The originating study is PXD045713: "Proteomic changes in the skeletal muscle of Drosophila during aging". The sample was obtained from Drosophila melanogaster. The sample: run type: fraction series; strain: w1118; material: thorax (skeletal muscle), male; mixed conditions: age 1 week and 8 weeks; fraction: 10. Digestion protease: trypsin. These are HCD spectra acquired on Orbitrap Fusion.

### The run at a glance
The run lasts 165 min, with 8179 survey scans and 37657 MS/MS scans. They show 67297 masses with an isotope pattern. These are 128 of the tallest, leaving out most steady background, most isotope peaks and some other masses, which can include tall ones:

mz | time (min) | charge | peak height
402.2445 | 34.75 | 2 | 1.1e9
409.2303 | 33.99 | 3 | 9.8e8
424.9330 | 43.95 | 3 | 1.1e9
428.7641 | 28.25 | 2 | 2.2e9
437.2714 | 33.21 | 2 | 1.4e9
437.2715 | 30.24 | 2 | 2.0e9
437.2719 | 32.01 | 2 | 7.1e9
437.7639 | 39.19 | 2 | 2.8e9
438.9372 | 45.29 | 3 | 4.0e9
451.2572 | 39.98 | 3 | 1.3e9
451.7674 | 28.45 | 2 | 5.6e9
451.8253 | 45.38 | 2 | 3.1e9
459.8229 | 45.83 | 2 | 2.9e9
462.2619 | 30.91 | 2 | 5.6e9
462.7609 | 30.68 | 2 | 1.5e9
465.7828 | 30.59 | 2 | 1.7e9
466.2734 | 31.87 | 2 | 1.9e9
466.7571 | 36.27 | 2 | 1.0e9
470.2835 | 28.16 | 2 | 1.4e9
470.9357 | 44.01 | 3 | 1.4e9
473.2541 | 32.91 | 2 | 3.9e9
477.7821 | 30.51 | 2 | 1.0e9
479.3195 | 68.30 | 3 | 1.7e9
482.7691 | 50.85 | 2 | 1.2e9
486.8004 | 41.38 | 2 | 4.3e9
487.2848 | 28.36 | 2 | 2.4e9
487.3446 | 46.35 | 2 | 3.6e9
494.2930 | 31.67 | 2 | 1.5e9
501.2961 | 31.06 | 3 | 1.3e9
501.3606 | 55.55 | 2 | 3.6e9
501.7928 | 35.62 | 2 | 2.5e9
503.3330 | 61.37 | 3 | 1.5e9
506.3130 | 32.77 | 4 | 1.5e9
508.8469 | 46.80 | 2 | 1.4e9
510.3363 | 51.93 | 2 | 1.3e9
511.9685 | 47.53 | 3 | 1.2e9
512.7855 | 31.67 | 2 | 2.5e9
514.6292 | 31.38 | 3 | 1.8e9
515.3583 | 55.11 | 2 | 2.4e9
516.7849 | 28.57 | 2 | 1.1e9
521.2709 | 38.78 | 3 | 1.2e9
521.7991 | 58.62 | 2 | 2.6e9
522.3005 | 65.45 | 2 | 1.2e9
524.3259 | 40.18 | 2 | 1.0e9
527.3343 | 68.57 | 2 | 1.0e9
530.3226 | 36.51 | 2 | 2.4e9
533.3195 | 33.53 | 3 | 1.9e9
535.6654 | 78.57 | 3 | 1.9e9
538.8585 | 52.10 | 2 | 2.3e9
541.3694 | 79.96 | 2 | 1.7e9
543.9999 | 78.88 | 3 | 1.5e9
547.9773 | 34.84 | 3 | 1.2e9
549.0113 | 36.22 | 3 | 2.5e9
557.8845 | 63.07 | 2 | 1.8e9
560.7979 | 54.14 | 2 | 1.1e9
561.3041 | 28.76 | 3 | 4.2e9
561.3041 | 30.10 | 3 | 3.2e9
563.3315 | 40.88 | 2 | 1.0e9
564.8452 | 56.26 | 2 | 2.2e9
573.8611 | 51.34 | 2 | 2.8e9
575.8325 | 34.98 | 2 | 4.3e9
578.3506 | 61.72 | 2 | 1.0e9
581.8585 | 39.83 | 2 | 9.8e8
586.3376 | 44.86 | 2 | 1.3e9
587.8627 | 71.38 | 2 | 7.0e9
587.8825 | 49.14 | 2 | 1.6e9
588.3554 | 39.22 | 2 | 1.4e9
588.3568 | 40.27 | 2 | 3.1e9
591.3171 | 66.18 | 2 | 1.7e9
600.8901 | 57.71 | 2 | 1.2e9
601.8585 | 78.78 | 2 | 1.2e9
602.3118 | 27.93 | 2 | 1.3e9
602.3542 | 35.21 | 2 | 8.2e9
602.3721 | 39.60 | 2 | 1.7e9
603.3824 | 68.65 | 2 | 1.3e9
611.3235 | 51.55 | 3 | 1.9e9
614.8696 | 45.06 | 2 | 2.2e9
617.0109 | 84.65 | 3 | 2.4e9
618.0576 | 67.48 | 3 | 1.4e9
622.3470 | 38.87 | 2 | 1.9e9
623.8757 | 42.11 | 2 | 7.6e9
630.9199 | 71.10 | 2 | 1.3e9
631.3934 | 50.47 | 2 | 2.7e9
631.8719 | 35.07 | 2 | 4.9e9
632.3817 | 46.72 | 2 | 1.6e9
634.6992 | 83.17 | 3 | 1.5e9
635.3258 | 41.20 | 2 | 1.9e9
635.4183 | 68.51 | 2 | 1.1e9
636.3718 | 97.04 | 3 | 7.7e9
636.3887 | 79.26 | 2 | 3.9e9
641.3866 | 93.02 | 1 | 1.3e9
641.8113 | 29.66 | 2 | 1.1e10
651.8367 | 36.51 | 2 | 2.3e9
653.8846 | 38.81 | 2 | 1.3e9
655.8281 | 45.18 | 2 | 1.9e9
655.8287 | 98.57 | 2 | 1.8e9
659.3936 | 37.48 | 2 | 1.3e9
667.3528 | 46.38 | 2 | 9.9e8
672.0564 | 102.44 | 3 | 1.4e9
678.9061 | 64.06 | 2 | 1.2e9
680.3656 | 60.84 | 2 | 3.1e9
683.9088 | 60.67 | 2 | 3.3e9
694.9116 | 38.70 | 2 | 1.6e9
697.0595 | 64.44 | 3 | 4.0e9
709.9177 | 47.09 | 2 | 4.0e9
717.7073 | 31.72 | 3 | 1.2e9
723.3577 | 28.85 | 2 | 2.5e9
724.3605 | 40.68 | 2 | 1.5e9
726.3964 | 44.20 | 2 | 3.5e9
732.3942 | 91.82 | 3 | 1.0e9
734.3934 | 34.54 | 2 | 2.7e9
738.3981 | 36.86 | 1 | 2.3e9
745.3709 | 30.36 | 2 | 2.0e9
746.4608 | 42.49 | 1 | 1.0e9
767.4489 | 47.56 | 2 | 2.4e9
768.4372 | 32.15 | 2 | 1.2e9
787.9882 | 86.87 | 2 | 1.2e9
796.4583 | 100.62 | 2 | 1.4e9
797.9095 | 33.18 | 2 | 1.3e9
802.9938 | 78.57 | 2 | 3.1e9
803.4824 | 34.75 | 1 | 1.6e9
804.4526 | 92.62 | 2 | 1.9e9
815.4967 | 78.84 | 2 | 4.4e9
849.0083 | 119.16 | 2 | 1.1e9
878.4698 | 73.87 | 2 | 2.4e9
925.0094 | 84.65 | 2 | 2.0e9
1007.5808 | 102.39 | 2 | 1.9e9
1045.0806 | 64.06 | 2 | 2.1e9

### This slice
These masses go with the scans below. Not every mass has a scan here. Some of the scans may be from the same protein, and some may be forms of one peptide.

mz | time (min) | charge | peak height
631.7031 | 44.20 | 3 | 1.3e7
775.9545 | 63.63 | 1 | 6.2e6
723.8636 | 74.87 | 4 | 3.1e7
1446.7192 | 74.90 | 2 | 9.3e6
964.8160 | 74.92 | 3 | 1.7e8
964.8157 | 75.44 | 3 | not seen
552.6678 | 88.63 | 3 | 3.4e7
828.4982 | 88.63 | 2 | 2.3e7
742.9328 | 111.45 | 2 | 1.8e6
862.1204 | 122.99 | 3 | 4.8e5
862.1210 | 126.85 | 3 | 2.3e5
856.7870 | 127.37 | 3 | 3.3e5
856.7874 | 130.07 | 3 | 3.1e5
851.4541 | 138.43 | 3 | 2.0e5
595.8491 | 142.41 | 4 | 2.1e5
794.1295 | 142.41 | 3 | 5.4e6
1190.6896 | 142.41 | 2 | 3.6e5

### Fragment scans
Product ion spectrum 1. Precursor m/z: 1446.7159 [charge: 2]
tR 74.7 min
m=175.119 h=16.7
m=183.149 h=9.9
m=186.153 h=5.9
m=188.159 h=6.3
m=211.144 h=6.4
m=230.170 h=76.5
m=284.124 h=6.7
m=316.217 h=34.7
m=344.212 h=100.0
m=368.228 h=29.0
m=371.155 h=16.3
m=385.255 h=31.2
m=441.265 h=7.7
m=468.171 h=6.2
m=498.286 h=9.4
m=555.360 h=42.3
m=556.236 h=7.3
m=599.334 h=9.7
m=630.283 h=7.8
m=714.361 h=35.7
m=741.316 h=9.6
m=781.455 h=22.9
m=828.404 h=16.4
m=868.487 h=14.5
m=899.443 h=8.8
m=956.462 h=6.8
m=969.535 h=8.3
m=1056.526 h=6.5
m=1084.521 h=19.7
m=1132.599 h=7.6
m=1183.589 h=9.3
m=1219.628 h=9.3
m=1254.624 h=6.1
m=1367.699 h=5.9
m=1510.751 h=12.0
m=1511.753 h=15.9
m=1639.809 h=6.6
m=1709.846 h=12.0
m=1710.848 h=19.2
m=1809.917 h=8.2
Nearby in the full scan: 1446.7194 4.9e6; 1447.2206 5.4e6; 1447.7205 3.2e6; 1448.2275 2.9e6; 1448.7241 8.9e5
Best candidate: (tmt)-NPGTDNAGQVAQGSFSYTSPEGIPIR [secure]
Ion assignments: y_1 = 175.119, int IP-CO = 183.149, int IP = 211.144, whole tag = 230.170, int PEG = 284.124, a_1 = 316.217, b_1 = 344.212, y_3-NH3 = 368.228, int PGTD = 371.155, y_3 = 385.255, b_2 = 441.265, b_3 = 498.286, y_5 = 555.360, int PGTDNA = 556.236, b_4 = 599.334, b_5 = 714.361, y_7 = 781.455, b_6 = 828.404, y_8 = 868.487, b_7 = 899.443, b_8 = 956.462, y_9 = 969.535, a_9 = 1056.526, b_9 = 1084.521, y_10 = 1132.599, b_10 = 1183.589, y_11 = 1219.628, b_11 = 1254.624, y_14 = 1510.751, y_14 13C = 1511.753, y_16 = 1709.846, y_16 13C = 1710.848

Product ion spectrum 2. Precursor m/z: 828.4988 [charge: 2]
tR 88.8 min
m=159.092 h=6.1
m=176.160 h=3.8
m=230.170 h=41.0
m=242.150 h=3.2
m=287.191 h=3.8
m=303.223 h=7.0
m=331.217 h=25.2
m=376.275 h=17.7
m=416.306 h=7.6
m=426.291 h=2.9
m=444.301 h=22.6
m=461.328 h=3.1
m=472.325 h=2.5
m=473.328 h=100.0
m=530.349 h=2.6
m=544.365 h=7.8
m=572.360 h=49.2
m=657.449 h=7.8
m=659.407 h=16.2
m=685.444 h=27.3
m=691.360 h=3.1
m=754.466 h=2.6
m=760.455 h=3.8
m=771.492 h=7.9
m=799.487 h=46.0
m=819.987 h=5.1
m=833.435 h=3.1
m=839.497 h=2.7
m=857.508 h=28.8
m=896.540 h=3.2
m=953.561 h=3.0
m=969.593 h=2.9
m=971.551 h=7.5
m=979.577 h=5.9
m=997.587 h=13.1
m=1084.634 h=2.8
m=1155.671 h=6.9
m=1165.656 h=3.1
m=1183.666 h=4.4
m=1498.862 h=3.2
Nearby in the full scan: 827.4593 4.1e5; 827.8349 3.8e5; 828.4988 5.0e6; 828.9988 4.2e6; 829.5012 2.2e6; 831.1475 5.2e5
Best candidate: (tmt)-TIQLNPTWPK(tmt) [secure]
Ion assignments: imm(W) = 159.092, whole tag = 230.170, int IQ = 242.150, a_1 = 303.223, b_1 = 331.217, y_1 = 376.275, a_2 = 416.306, b_2-H2O = 426.291, b_2 = 444.301, y_2 = 473.328, a_3 = 544.365, b_3 = 572.360, a_4 = 657.449, y_3 = 659.407, b_4 = 685.444, y_4 = 760.455, a_5 = 771.492, b_5 = 799.487, precursor-NH3 2+ = 819.987, y_5-H2O = 839.497, y_5 = 857.508, b_6 = 896.540, a_7 = 969.593, y_6 = 971.551, b_7-H2O = 979.577, b_7 = 997.587, y_7 = 1084.634, a_8 = 1155.671, b_8-H2O = 1165.656, b_8 = 1183.666

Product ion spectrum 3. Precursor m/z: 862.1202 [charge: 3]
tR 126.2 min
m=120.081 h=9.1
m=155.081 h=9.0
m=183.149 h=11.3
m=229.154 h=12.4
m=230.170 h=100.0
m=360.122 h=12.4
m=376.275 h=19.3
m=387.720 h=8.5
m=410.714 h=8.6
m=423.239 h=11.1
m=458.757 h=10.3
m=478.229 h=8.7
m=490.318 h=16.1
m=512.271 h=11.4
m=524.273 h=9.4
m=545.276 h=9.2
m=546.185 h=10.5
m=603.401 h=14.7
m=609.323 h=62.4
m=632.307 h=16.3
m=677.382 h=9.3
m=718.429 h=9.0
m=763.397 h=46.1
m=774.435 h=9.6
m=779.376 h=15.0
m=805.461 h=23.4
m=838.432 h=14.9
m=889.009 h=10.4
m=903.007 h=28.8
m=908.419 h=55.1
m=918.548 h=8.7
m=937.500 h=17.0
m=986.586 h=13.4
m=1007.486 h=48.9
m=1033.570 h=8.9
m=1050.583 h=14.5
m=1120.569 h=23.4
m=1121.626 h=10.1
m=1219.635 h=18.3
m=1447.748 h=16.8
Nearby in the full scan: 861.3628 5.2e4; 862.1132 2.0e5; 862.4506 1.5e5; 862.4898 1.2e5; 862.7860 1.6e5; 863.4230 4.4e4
Best candidate: (tmt)-FM(ox)VQSVLAPM(ox)DADLSDLNK(tmt) [secure]
Ion assignments: imm(F) = 120.081, whole tag = 230.170, int PM(ox)D = 360.122, y_1 = 376.275, y_2 = 490.318, b_2 = 524.273, int PM(ox)DAD = 546.185, y_3 = 603.401, y_4 = 718.429, b_5-CH4SO = 774.435, y_5 = 805.461, b_5 = 838.432, y_6 = 918.548, b_6 = 937.500, b_7-CH4SO = 986.586, y_7 = 1033.570, b_7 = 1050.583, b_8 = 1121.626, y_9 = 1219.635

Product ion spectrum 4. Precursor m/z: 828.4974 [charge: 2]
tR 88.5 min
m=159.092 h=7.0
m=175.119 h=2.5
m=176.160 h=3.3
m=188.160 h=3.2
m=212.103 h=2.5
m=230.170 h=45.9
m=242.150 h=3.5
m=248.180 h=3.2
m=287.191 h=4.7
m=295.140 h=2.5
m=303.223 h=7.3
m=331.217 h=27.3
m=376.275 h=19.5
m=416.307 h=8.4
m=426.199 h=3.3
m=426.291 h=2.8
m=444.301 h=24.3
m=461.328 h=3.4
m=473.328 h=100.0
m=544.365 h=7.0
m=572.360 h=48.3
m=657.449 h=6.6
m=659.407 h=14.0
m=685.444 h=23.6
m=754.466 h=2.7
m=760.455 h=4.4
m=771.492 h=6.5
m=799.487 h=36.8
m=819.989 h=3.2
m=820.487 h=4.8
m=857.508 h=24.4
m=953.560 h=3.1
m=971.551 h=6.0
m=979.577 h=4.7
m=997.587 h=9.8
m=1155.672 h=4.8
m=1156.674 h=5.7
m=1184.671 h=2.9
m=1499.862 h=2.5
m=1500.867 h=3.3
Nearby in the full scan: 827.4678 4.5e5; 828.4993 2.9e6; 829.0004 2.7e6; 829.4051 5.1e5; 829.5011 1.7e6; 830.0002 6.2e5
Same precursor as scan 2 and at about the same time. The peaks in common include scan 2's b_5, b_7, y_1, y_2, y_3, y_4, y_5 and y_6.
Best candidate: (tmt)-TIQLNPTWPK(tmt) [secure]
Ion assignments: imm(W) = 159.092, int NP = 212.103, whole tag = 230.170, int IQ = 242.150, a_1 = 303.223, b_1 = 331.217, y_1 = 376.275, a_2 = 416.307, b_2-H2O = 426.291, b_2 = 444.301, y_2 = 473.328, a_3 = 544.365, b_3 = 572.360, a_4 = 657.449, y_3 = 659.407, b_4 = 685.444, y_4 = 760.455, a_5 = 771.492, b_5 = 799.487, precursor-NH3 2+ = 819.989, precursor-NH3 2+ 13C = 820.487, y_5 = 857.508, y_6 = 971.551, b_7-H2O = 979.577, b_7 = 997.587

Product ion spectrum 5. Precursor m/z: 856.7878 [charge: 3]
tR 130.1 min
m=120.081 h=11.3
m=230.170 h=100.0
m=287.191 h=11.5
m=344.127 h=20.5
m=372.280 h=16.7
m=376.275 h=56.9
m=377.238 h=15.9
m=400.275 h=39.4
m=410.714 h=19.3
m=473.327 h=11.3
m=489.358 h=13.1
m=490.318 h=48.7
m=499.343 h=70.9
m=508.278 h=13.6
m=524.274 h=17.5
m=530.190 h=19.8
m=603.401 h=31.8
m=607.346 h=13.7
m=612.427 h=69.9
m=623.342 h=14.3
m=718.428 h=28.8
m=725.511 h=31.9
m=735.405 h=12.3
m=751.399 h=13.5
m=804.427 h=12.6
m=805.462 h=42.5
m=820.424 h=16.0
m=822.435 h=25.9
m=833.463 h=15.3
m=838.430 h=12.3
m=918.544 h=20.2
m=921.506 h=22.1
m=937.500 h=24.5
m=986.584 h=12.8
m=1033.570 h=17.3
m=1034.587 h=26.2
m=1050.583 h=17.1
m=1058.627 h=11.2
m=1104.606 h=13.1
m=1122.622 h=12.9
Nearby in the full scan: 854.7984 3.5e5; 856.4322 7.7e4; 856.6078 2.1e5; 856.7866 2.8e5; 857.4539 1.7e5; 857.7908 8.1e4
Against scan 3, this peptide measures about 16.00 Da lighter. The peaks in common include that scan's y_1, y_2, y_3, y_4, y_5, y_6 and y_7. Moved by the same mass: that scan's b_2 to 508.278, b_5 to 822.435, b_6 to 921.506, b_7 to 1034.587.
Best candidate: (tmt)-FMVQSVLAPM(ox)DADLSDLNK(tmt) [uncertain]; or (tmt)-FM(ox)VQSVLAPMDADLSDLNK(tmt) [outside chance]
Ion assignments, assuming the first: imm(F) = 120.081, whole tag = 230.170, y_1 = 376.275, b_1 = 377.238, y_2 = 490.318, b_2 = 508.278, y_3 = 603.401, b_3 = 607.346, y_4 = 718.428, b_4 = 735.405, b_5-H2O = 804.427, y_5 = 805.462, b_5 = 822.435, y_6 = 918.544, b_6 = 921.506, y_7 = 1033.570, b_7 = 1034.587, y_8 = 1104.606

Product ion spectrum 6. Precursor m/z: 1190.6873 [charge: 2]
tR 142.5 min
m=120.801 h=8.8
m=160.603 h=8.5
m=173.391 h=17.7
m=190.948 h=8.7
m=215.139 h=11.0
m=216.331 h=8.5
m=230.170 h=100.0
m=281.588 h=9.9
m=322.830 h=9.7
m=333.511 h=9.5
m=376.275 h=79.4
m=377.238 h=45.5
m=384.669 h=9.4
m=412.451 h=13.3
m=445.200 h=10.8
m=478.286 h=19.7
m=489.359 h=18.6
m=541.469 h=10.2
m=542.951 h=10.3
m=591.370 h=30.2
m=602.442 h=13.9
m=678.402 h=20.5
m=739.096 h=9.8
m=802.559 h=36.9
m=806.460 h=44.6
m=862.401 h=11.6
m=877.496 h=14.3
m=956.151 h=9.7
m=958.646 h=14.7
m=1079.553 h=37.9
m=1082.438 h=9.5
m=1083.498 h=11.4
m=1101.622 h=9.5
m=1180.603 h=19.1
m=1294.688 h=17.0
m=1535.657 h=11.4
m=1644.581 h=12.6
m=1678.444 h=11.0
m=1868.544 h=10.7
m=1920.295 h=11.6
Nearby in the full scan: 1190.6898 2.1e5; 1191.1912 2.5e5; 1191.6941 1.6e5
Best candidate: (tmt)-FTLSQASDTLEGVSLLLK(tmt) [secure]
Ion assignments: int TL = 215.139, whole tag = 230.170, y_1 = 376.275, b_1 = 377.238, b_2 = 478.286, y_2 = 489.359, b_3 = 591.370, y_3 = 602.442, b_4 = 678.402, y_5 = 802.559, b_5 = 806.460, b_6 = 877.496, y_7 = 958.646, b_8 = 1079.553, b_9 = 1180.603

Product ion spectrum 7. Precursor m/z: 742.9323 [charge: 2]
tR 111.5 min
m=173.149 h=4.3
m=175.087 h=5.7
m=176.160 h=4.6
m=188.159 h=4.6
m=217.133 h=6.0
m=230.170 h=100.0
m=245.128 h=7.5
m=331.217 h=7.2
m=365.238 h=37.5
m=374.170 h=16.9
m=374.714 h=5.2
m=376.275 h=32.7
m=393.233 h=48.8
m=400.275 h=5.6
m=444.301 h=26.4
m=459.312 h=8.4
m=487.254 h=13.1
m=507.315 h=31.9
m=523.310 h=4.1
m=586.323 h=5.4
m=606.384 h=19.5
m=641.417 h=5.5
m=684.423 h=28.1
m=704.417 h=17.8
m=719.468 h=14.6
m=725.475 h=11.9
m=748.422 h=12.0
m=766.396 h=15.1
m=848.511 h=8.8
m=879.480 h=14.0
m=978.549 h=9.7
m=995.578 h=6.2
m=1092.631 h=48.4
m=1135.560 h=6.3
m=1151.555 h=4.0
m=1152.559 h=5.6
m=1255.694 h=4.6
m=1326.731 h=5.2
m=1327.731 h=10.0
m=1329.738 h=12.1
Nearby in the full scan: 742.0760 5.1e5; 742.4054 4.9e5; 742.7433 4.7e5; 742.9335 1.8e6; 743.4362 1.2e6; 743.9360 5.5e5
Best candidate: (tmt)-YPFELVMK(tmt) [secure]
Ion assignments: int PF-CO = 217.133, whole tag = 230.170, int PF = 245.128, a_1 = 365.238, int PFE = 374.170, y_1 = 376.275, b_1 = 393.233, int PFEL = 487.254, y_2 = 507.315, int PFELV = 586.323, y_3 = 606.384, y_4 = 719.468, b_4 = 766.396, y_5 = 848.511, b_5 = 879.480, b_6 = 978.549, y_6 = 995.578, y_7 = 1092.631

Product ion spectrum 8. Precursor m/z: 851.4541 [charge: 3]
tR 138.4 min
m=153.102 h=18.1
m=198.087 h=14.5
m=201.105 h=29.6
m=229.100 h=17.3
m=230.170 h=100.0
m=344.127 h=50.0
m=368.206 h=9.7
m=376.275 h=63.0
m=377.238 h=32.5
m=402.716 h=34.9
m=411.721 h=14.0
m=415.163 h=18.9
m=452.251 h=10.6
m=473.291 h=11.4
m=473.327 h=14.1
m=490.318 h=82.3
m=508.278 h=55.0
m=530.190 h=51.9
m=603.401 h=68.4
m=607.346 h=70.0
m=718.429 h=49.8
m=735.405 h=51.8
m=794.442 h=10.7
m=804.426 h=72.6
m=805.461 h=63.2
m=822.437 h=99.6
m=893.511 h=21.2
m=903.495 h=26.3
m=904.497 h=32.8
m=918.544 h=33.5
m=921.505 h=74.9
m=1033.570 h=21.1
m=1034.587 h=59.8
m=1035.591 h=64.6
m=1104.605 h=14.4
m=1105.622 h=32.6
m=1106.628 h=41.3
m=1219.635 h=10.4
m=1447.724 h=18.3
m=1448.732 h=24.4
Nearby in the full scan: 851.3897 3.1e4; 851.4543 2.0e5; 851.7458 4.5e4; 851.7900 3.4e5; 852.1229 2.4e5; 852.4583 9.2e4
Compared with scan 3, the neutral mass is about 32.00 Da lighter. Shared peaks include that scan's y_1, y_2, y_3, y_4, y_5, y_6, y_7 and y_9.
Best candidate: (tmt)-FMVQSVLAPMDADLSDLNK(tmt) [secure]
Ion assignments: int PM-CO = 201.105, int PM = 229.100, whole tag = 230.170, int PMD = 344.127, y_1 = 376.275, b_1 = 377.238, int APMD = 415.163, y_2-NH3 = 473.291, y_2 = 490.318, b_2 = 508.278, int PMDAD = 530.190, y_3 = 603.401, b_3 = 607.346, y_4 = 718.429, b_4 = 735.405, a_5 = 794.442, b_5-H2O = 804.426, y_5 = 805.461, b_5 = 822.437, a_6 = 893.511, b_6-H2O = 903.495, y_6 = 918.544, b_6 = 921.505, y_7 = 1033.570, b_7 = 1034.587, b_7 13C = 1035.591, y_8 = 1104.605, b_8 = 1105.622, b_8 13C = 1106.628, y_9 = 1219.635, y_11 = 1447.724, y_11 13C = 1448.732

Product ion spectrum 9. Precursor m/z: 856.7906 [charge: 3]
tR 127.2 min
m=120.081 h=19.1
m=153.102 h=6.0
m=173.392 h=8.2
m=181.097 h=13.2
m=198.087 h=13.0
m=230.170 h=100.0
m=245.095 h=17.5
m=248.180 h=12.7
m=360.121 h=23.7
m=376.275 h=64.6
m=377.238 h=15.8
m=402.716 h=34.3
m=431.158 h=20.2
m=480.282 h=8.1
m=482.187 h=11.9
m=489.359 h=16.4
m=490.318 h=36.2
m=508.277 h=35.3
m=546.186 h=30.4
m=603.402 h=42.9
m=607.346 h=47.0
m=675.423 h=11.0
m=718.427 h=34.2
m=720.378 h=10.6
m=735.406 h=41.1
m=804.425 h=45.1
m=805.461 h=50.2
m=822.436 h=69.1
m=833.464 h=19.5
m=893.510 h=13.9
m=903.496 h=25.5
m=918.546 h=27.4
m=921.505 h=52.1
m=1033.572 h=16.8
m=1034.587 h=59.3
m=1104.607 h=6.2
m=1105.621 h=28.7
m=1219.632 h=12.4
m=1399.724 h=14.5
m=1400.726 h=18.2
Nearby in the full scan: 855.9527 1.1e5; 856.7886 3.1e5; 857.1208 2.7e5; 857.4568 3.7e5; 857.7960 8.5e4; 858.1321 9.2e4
Against scan 3, the neutral mass is about 15.99 Da lighter. The peaks in common include that scan's y_1, y_2, y_3, y_4, y_5, y_6, y_7 and y_9. Moved by the same mass: scan 3's b_2 to 508.277, b_5 to 822.436, b_6 to 921.505, b_7 to 1034.587, b_8 to 1105.621.
Best candidate: (tmt)-FMVQSVLAPM(ox)DADLSDLNK(tmt) [secure]
Ion assignments: imm(F) = 120.081, whole tag = 230.170, int PM(ox) = 245.095, int PM(ox)D = 360.121, y_1 = 376.275, b_1 = 377.238, int APM(ox)D = 431.158, a_2 = 480.282, y_2 = 490.318, b_2 = 508.277, int PM(ox)DAD = 546.186, y_3 = 603.402, b_3 = 607.346, y_4 = 718.427, b_4 = 735.406, b_5-H2O = 804.425, y_5 = 805.461, b_5 = 822.436, a_6 = 893.510, b_6-H2O = 903.496, y_6 = 918.546, b_6 = 921.505, y_7 = 1033.572, b_7 = 1034.587, y_8 = 1104.607, b_8 = 1105.621, y_9 = 1219.632, y_11-CH4SO = 1399.724, y_11-CH4SO 13C = 1400.726

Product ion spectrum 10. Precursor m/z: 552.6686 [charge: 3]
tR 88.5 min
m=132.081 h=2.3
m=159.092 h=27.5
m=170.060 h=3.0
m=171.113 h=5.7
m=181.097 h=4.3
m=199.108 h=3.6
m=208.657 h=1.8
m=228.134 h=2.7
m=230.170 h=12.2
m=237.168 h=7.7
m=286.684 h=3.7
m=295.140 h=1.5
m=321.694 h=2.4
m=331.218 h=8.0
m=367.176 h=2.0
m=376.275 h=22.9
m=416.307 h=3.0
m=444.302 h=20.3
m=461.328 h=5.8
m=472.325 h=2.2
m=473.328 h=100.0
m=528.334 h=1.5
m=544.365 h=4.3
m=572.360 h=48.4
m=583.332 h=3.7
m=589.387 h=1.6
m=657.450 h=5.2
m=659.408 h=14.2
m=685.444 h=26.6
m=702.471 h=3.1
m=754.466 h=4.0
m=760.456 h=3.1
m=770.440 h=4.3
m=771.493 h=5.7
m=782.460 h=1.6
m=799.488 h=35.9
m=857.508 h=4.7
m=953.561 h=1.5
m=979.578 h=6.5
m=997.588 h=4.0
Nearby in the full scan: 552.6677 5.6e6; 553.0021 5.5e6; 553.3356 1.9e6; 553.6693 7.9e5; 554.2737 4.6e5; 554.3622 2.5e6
The same neutral mass as scan 2, at another charge and at about the same time. Shared peaks include scan 2's b_4, b_5, b_7, y_1, y_2, y_3, y_4 and y_5.
Best candidate: (tmt)-TIQLNPTWPK(tmt) [secure]
Ion assignments: imm(W) = 159.092, int PT-CO = 171.113, int PT-H2O = 181.097, int PT = 199.108, int LN = 228.134, whole tag = 230.170, y_2 2+ = 237.168, y_3-NH3 2+ = 321.694, b_1 = 331.218, y_1 = 376.275, a_2 = 416.307, b_2 = 444.302, y_2 = 473.328, a_3 = 544.365, b_3 = 572.360, a_4 = 657.450, y_3 = 659.408, b_4 = 685.444, y_4 = 760.456, a_5 = 771.493, b_5-NH3 = 782.460, b_5 = 799.488, y_5 = 857.508, b_7-H2O = 979.578, b_7 = 997.588

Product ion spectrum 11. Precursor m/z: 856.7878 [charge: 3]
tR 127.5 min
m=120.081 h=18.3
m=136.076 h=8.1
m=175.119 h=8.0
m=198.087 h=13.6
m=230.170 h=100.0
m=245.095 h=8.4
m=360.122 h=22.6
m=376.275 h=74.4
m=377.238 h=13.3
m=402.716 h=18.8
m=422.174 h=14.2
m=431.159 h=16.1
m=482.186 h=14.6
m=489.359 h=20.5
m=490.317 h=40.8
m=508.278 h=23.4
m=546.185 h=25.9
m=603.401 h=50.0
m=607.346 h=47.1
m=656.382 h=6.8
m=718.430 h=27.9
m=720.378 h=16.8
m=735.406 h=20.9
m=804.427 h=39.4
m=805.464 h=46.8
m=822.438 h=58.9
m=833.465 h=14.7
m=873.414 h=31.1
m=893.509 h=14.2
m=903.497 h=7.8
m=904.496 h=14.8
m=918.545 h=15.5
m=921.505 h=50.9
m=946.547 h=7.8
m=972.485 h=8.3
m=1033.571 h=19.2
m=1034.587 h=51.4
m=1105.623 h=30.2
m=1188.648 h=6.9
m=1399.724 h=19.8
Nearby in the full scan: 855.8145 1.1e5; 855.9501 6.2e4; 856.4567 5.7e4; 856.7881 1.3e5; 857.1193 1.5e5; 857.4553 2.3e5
The same precursor as scan 9 and at about the same time. Recurring here: scan 9's b_8, y_1, y_2, y_3, y_4, y_5, y_6 and y_7.
Best candidate: (tmt)-FMVQSVLAPM(ox)DADLSDLNK(tmt) [secure]
Ion assignments: imm(F) = 120.081, whole tag = 230.170, int PM(ox) = 245.095, int PM(ox)D = 360.122, y_1 = 376.275, b_1 = 377.238, int APM(ox)D = 431.159, y_2 = 490.317, b_2 = 508.278, int PM(ox)DAD = 546.185, y_3 = 603.401, b_3 = 607.346, y_4 = 718.430, b_4 = 735.406, b_5-H2O = 804.427, y_5 = 805.464, b_5 = 822.438, a_6 = 893.509, b_6-H2O = 903.497, y_6 = 918.545, b_6 = 921.505, y_7 = 1033.571, b_7 = 1034.587, b_8 = 1105.623, y_11-CH4SO = 1399.724

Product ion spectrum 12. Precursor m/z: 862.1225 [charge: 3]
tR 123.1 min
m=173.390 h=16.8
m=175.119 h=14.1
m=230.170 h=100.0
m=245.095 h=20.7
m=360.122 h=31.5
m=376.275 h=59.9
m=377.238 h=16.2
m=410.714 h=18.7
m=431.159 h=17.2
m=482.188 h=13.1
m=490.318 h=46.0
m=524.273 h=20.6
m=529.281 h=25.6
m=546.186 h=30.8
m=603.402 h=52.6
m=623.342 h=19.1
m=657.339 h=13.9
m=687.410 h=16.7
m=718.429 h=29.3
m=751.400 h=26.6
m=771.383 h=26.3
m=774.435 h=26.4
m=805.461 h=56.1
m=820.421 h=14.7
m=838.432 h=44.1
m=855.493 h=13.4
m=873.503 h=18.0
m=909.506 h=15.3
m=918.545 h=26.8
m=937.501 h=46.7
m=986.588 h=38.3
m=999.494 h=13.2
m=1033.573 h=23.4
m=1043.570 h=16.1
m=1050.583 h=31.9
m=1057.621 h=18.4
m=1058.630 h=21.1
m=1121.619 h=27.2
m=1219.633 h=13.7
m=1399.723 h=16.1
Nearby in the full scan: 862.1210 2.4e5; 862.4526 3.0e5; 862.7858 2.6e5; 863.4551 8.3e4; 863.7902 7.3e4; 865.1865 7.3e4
The same precursor as scan 3, but 3 min earlier. Shared peaks include that scan's y_1, y_2, y_3, y_4, y_5, y_6, y_7 and y_9.
Best candidate: (tmt)-FM(ox)VQSVLAPM(ox)DADLSDLNK(tmt) [secure]
Ion assignments: whole tag = 230.170, int PM(ox) = 245.095, int PM(ox)D = 360.122, y_1 = 376.275, b_1 = 377.238, int APM(ox)D = 431.159, y_2 = 490.318, b_2 = 524.273, int PM(ox)DAD = 546.186, y_3 = 603.402, b_3 = 623.342, y_4 = 718.429, b_4 = 751.400, b_5-CH4SO = 774.435, y_5 = 805.461, b_5-H2O = 820.421, b_5 = 838.432, b_6-CH4SO = 873.503, a_6 = 909.506, y_6 = 918.545, b_6 = 937.501, b_7-CH4SO = 986.588, y_7 = 1033.573, b_7 = 1050.583, b_8-CH4SO = 1057.621, b_8-CH4SO 13C = 1058.630, b_8 = 1121.619, y_9 = 1219.633, y_11-CH4SO = 1399.723

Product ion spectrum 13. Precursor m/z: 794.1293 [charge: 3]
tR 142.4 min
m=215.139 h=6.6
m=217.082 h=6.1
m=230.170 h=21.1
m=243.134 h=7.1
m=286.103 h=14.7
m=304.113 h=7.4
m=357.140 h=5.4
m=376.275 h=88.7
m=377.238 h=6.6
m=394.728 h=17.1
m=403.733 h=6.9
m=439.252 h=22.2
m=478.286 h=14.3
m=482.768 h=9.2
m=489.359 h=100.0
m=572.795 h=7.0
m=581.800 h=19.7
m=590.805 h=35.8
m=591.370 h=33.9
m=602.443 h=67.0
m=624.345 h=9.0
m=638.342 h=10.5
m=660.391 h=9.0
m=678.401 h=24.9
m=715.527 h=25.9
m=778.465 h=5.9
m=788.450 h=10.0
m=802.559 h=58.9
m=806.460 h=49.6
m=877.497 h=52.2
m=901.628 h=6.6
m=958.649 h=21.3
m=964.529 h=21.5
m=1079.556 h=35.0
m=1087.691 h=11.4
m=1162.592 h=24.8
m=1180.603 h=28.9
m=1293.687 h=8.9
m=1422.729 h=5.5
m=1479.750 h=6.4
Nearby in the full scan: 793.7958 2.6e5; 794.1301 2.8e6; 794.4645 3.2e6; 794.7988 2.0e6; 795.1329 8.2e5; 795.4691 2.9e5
The same neutral mass as scan 6, at another charge and at about the same time. Recurring here: that scan's b_6, b_8, b_9, y_1, y_2, y_3, y_5 and y_7.
Best candidate: (tmt)-FTLSQASDTLEGVSLLLK(tmt) [secure]
Ion assignments: int TL = 215.139, int DT = 217.082, whole tag = 230.170, int LE = 243.134, int SDT-H2O = 286.103, int SDT = 304.113, y_1 = 376.275, b_1 = 377.238, b_2 = 478.286, y_2 = 489.359, b_3 = 591.370, y_3 = 602.443, b_4-H2O = 660.391, b_4 = 678.401, y_4 = 715.527, a_5 = 778.465, precursor-NH3 3+ = 788.450, y_5 = 802.559, b_5 = 806.460, b_6 = 877.497, y_6 = 901.628, y_7 = 958.649, b_7 = 964.529, b_8 = 1079.556, y_8 = 1087.691, b_9-H2O = 1162.592, b_9 = 1180.603, b_10 = 1293.687, b_11 = 1422.729, b_12 = 1479.750

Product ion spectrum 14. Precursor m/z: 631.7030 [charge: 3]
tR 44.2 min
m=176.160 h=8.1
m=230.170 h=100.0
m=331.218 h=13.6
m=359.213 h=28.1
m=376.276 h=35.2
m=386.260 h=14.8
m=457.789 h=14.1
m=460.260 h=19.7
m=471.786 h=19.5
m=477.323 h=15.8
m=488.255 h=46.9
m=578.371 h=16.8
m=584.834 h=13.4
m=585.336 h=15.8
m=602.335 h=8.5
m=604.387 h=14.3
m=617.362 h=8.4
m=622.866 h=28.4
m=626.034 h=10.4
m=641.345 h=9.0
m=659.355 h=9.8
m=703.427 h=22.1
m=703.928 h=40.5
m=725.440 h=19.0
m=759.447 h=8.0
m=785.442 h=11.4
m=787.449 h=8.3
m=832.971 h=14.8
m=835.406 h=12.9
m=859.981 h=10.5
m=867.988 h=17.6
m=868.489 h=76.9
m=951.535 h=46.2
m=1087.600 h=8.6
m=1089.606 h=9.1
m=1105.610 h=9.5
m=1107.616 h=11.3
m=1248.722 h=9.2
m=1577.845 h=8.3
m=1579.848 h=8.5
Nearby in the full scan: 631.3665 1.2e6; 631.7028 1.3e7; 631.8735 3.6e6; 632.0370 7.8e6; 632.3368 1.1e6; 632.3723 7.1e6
Best candidate: (tmt)-EEPK(tmt)PEFTTK(tmt) [secure]
Ion assignments: whole tag = 230.170, a_1 = 331.218, b_1 = 359.213, y_1 = 376.276, a_2 = 460.260, b_4 2+ = 471.786, y_2 = 477.323, b_2 = 488.255, y_3 = 578.371, b_6 2+ = 584.834, b_6 2+ 13C = 585.336, y_8 2+ = 703.427, y_4 = 725.440, y_6 = 951.535

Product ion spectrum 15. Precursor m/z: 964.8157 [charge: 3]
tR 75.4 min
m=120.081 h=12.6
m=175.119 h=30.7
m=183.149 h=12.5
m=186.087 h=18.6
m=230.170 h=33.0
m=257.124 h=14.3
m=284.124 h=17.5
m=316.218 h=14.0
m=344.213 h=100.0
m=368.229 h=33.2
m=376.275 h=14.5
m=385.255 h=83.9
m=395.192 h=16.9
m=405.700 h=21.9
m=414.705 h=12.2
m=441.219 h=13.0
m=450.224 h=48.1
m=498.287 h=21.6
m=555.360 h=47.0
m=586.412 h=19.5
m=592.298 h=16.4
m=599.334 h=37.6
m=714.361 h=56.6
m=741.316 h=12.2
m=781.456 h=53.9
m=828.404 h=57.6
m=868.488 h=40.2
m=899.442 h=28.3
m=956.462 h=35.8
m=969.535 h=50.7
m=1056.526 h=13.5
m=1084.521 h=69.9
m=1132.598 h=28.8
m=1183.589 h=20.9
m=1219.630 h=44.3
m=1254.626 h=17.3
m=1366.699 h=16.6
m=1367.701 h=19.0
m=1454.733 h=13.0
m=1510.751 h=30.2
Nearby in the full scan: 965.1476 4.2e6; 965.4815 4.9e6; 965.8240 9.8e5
The same neutral mass as scan 1, at another charge. Recurring here: that scan's y_3, y_5, y_7, y_8, y_9, y_10, y_11 and y_14.
Best candidate: (tmt)-NPGTDNAGQVAQGSFSYTSPEGIPIR [secure]
Ion assignments: imm(F) = 120.081, y_1 = 175.119, int NA = 186.087, whole tag = 230.170, int AGQ = 257.124, int PEG = 284.124, a_1 = 316.218, b_1 = 344.213, y_3-NH3 = 368.229, y_3 = 385.255, b_3 = 498.287, y_5 = 555.360, b_4 = 599.334, b_5 = 714.361, y_7 = 781.456, b_6 = 828.404, y_8 = 868.488, b_7 = 899.442, b_8 = 956.462, y_9 = 969.535, a_9 = 1056.526, b_9 = 1084.521, y_10 = 1132.598, b_10 = 1183.589, y_11 = 1219.630, b_11 = 1254.626, y_12 = 1366.699, y_12 13C = 1367.701, y_14 = 1510.751

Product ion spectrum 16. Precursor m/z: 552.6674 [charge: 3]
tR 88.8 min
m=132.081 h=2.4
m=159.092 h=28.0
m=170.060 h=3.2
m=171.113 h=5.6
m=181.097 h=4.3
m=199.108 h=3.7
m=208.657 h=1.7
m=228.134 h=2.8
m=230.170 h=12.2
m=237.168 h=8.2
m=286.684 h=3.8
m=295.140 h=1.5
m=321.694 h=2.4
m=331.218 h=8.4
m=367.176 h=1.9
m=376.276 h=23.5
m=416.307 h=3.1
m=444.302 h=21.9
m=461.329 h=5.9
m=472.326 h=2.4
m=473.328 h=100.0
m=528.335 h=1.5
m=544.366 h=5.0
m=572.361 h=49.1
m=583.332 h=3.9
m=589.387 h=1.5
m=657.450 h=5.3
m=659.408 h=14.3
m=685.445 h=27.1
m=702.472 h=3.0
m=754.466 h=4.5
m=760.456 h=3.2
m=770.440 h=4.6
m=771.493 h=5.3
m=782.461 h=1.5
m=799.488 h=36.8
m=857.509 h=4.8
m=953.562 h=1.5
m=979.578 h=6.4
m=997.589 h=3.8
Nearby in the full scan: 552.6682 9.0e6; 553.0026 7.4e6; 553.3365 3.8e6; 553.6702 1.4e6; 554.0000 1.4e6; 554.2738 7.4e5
Same neutral mass as scan 4, at another charge and at about the same time. Recurring here: that scan's b_4, b_5, b_7, y_1, y_2, y_3, y_4 and y_5.
Best candidate: (tmt)-TIQLNPTWPK(tmt) [secure]
Ion assignments: imm(W) = 159.092, int PT-CO = 171.113, int PT-H2O = 181.097, int PT = 199.108, int LN = 228.134, whole tag = 230.170, y_2 2+ = 237.168, y_3-NH3 2+ = 321.694, b_1 = 331.218, y_1 = 376.276, a_2 = 416.307, b_2 = 444.302, y_2 = 473.328, a_3 = 544.366, b_3 = 572.361, a_4 = 657.450, y_3 = 659.408, b_4 = 685.445, y_4 = 760.456, a_5 = 771.493, b_5-NH3 = 782.461, b_5 = 799.488, y_5 = 857.509, b_7-H2O = 979.578, b_7 = 997.589

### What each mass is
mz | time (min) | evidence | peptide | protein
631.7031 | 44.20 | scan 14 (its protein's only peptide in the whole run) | (tmt)-EEPK(tmt)PEFTTK(tmt) | sals (rests on one peptide)
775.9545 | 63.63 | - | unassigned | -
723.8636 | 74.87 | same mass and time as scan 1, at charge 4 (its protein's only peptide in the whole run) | (tmt)-NPGTDNAGQVAQGSFSYTSPEGIPIR | Cpr49Aa (rests on one peptide)
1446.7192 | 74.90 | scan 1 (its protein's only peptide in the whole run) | (tmt)-NPGTDNAGQVAQGSFSYTSPEGIPIR | Cpr49Aa (rests on one peptide)
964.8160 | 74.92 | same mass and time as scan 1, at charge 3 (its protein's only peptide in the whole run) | (tmt)-NPGTDNAGQVAQGSFSYTSPEGIPIR | Cpr49Aa (rests on one peptide)
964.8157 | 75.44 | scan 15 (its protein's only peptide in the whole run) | (tmt)-NPGTDNAGQVAQGSFSYTSPEGIPIR | Cpr49Aa (rests on one peptide)
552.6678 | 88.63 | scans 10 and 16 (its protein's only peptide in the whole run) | (tmt)-TIQLNPTWPK(tmt) | Stip1 (rests on one peptide)
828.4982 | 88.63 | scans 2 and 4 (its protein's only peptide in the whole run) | (tmt)-TIQLNPTWPK(tmt) | Stip1 (rests on one peptide)
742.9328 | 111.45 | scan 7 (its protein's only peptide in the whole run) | (tmt)-YPFELVMK(tmt) | retm (rests on one peptide)
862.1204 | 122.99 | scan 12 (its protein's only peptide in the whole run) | (tmt)-FM(ox)VQSVLAPM(ox)DADLSDLNK(tmt) | Vap33 (rests on one peptide)
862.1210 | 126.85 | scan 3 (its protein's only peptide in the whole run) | (tmt)-FM(ox)VQSVLAPM(ox)DADLSDLNK(tmt) | Vap33 (rests on one peptide)
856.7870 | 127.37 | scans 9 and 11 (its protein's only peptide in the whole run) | (tmt)-FMVQSVLAPM(ox)DADLSDLNK(tmt) | Vap33 (rests on one peptide)
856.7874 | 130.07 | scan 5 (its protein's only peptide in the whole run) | (tmt)-FMVQSVLAPM(ox)DADLSDLNK(tmt) (site uncertain) | Vap33 (rests on one peptide)
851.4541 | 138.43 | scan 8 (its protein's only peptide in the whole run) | (tmt)-FMVQSVLAPMDADLSDLNK(tmt) | Vap33 (rests on one peptide)
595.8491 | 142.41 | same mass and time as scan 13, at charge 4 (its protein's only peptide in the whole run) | (tmt)-FTLSQASDTLEGVSLLLK(tmt) | EMC8-9 (rests on one peptide)
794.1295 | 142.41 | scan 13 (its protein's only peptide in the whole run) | (tmt)-FTLSQASDTLEGVSLLLK(tmt) | EMC8-9 (rests on one peptide)
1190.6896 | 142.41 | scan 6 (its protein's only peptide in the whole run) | (tmt)-FTLSQASDTLEGVSLLLK(tmt) | EMC8-9 (rests on one peptide)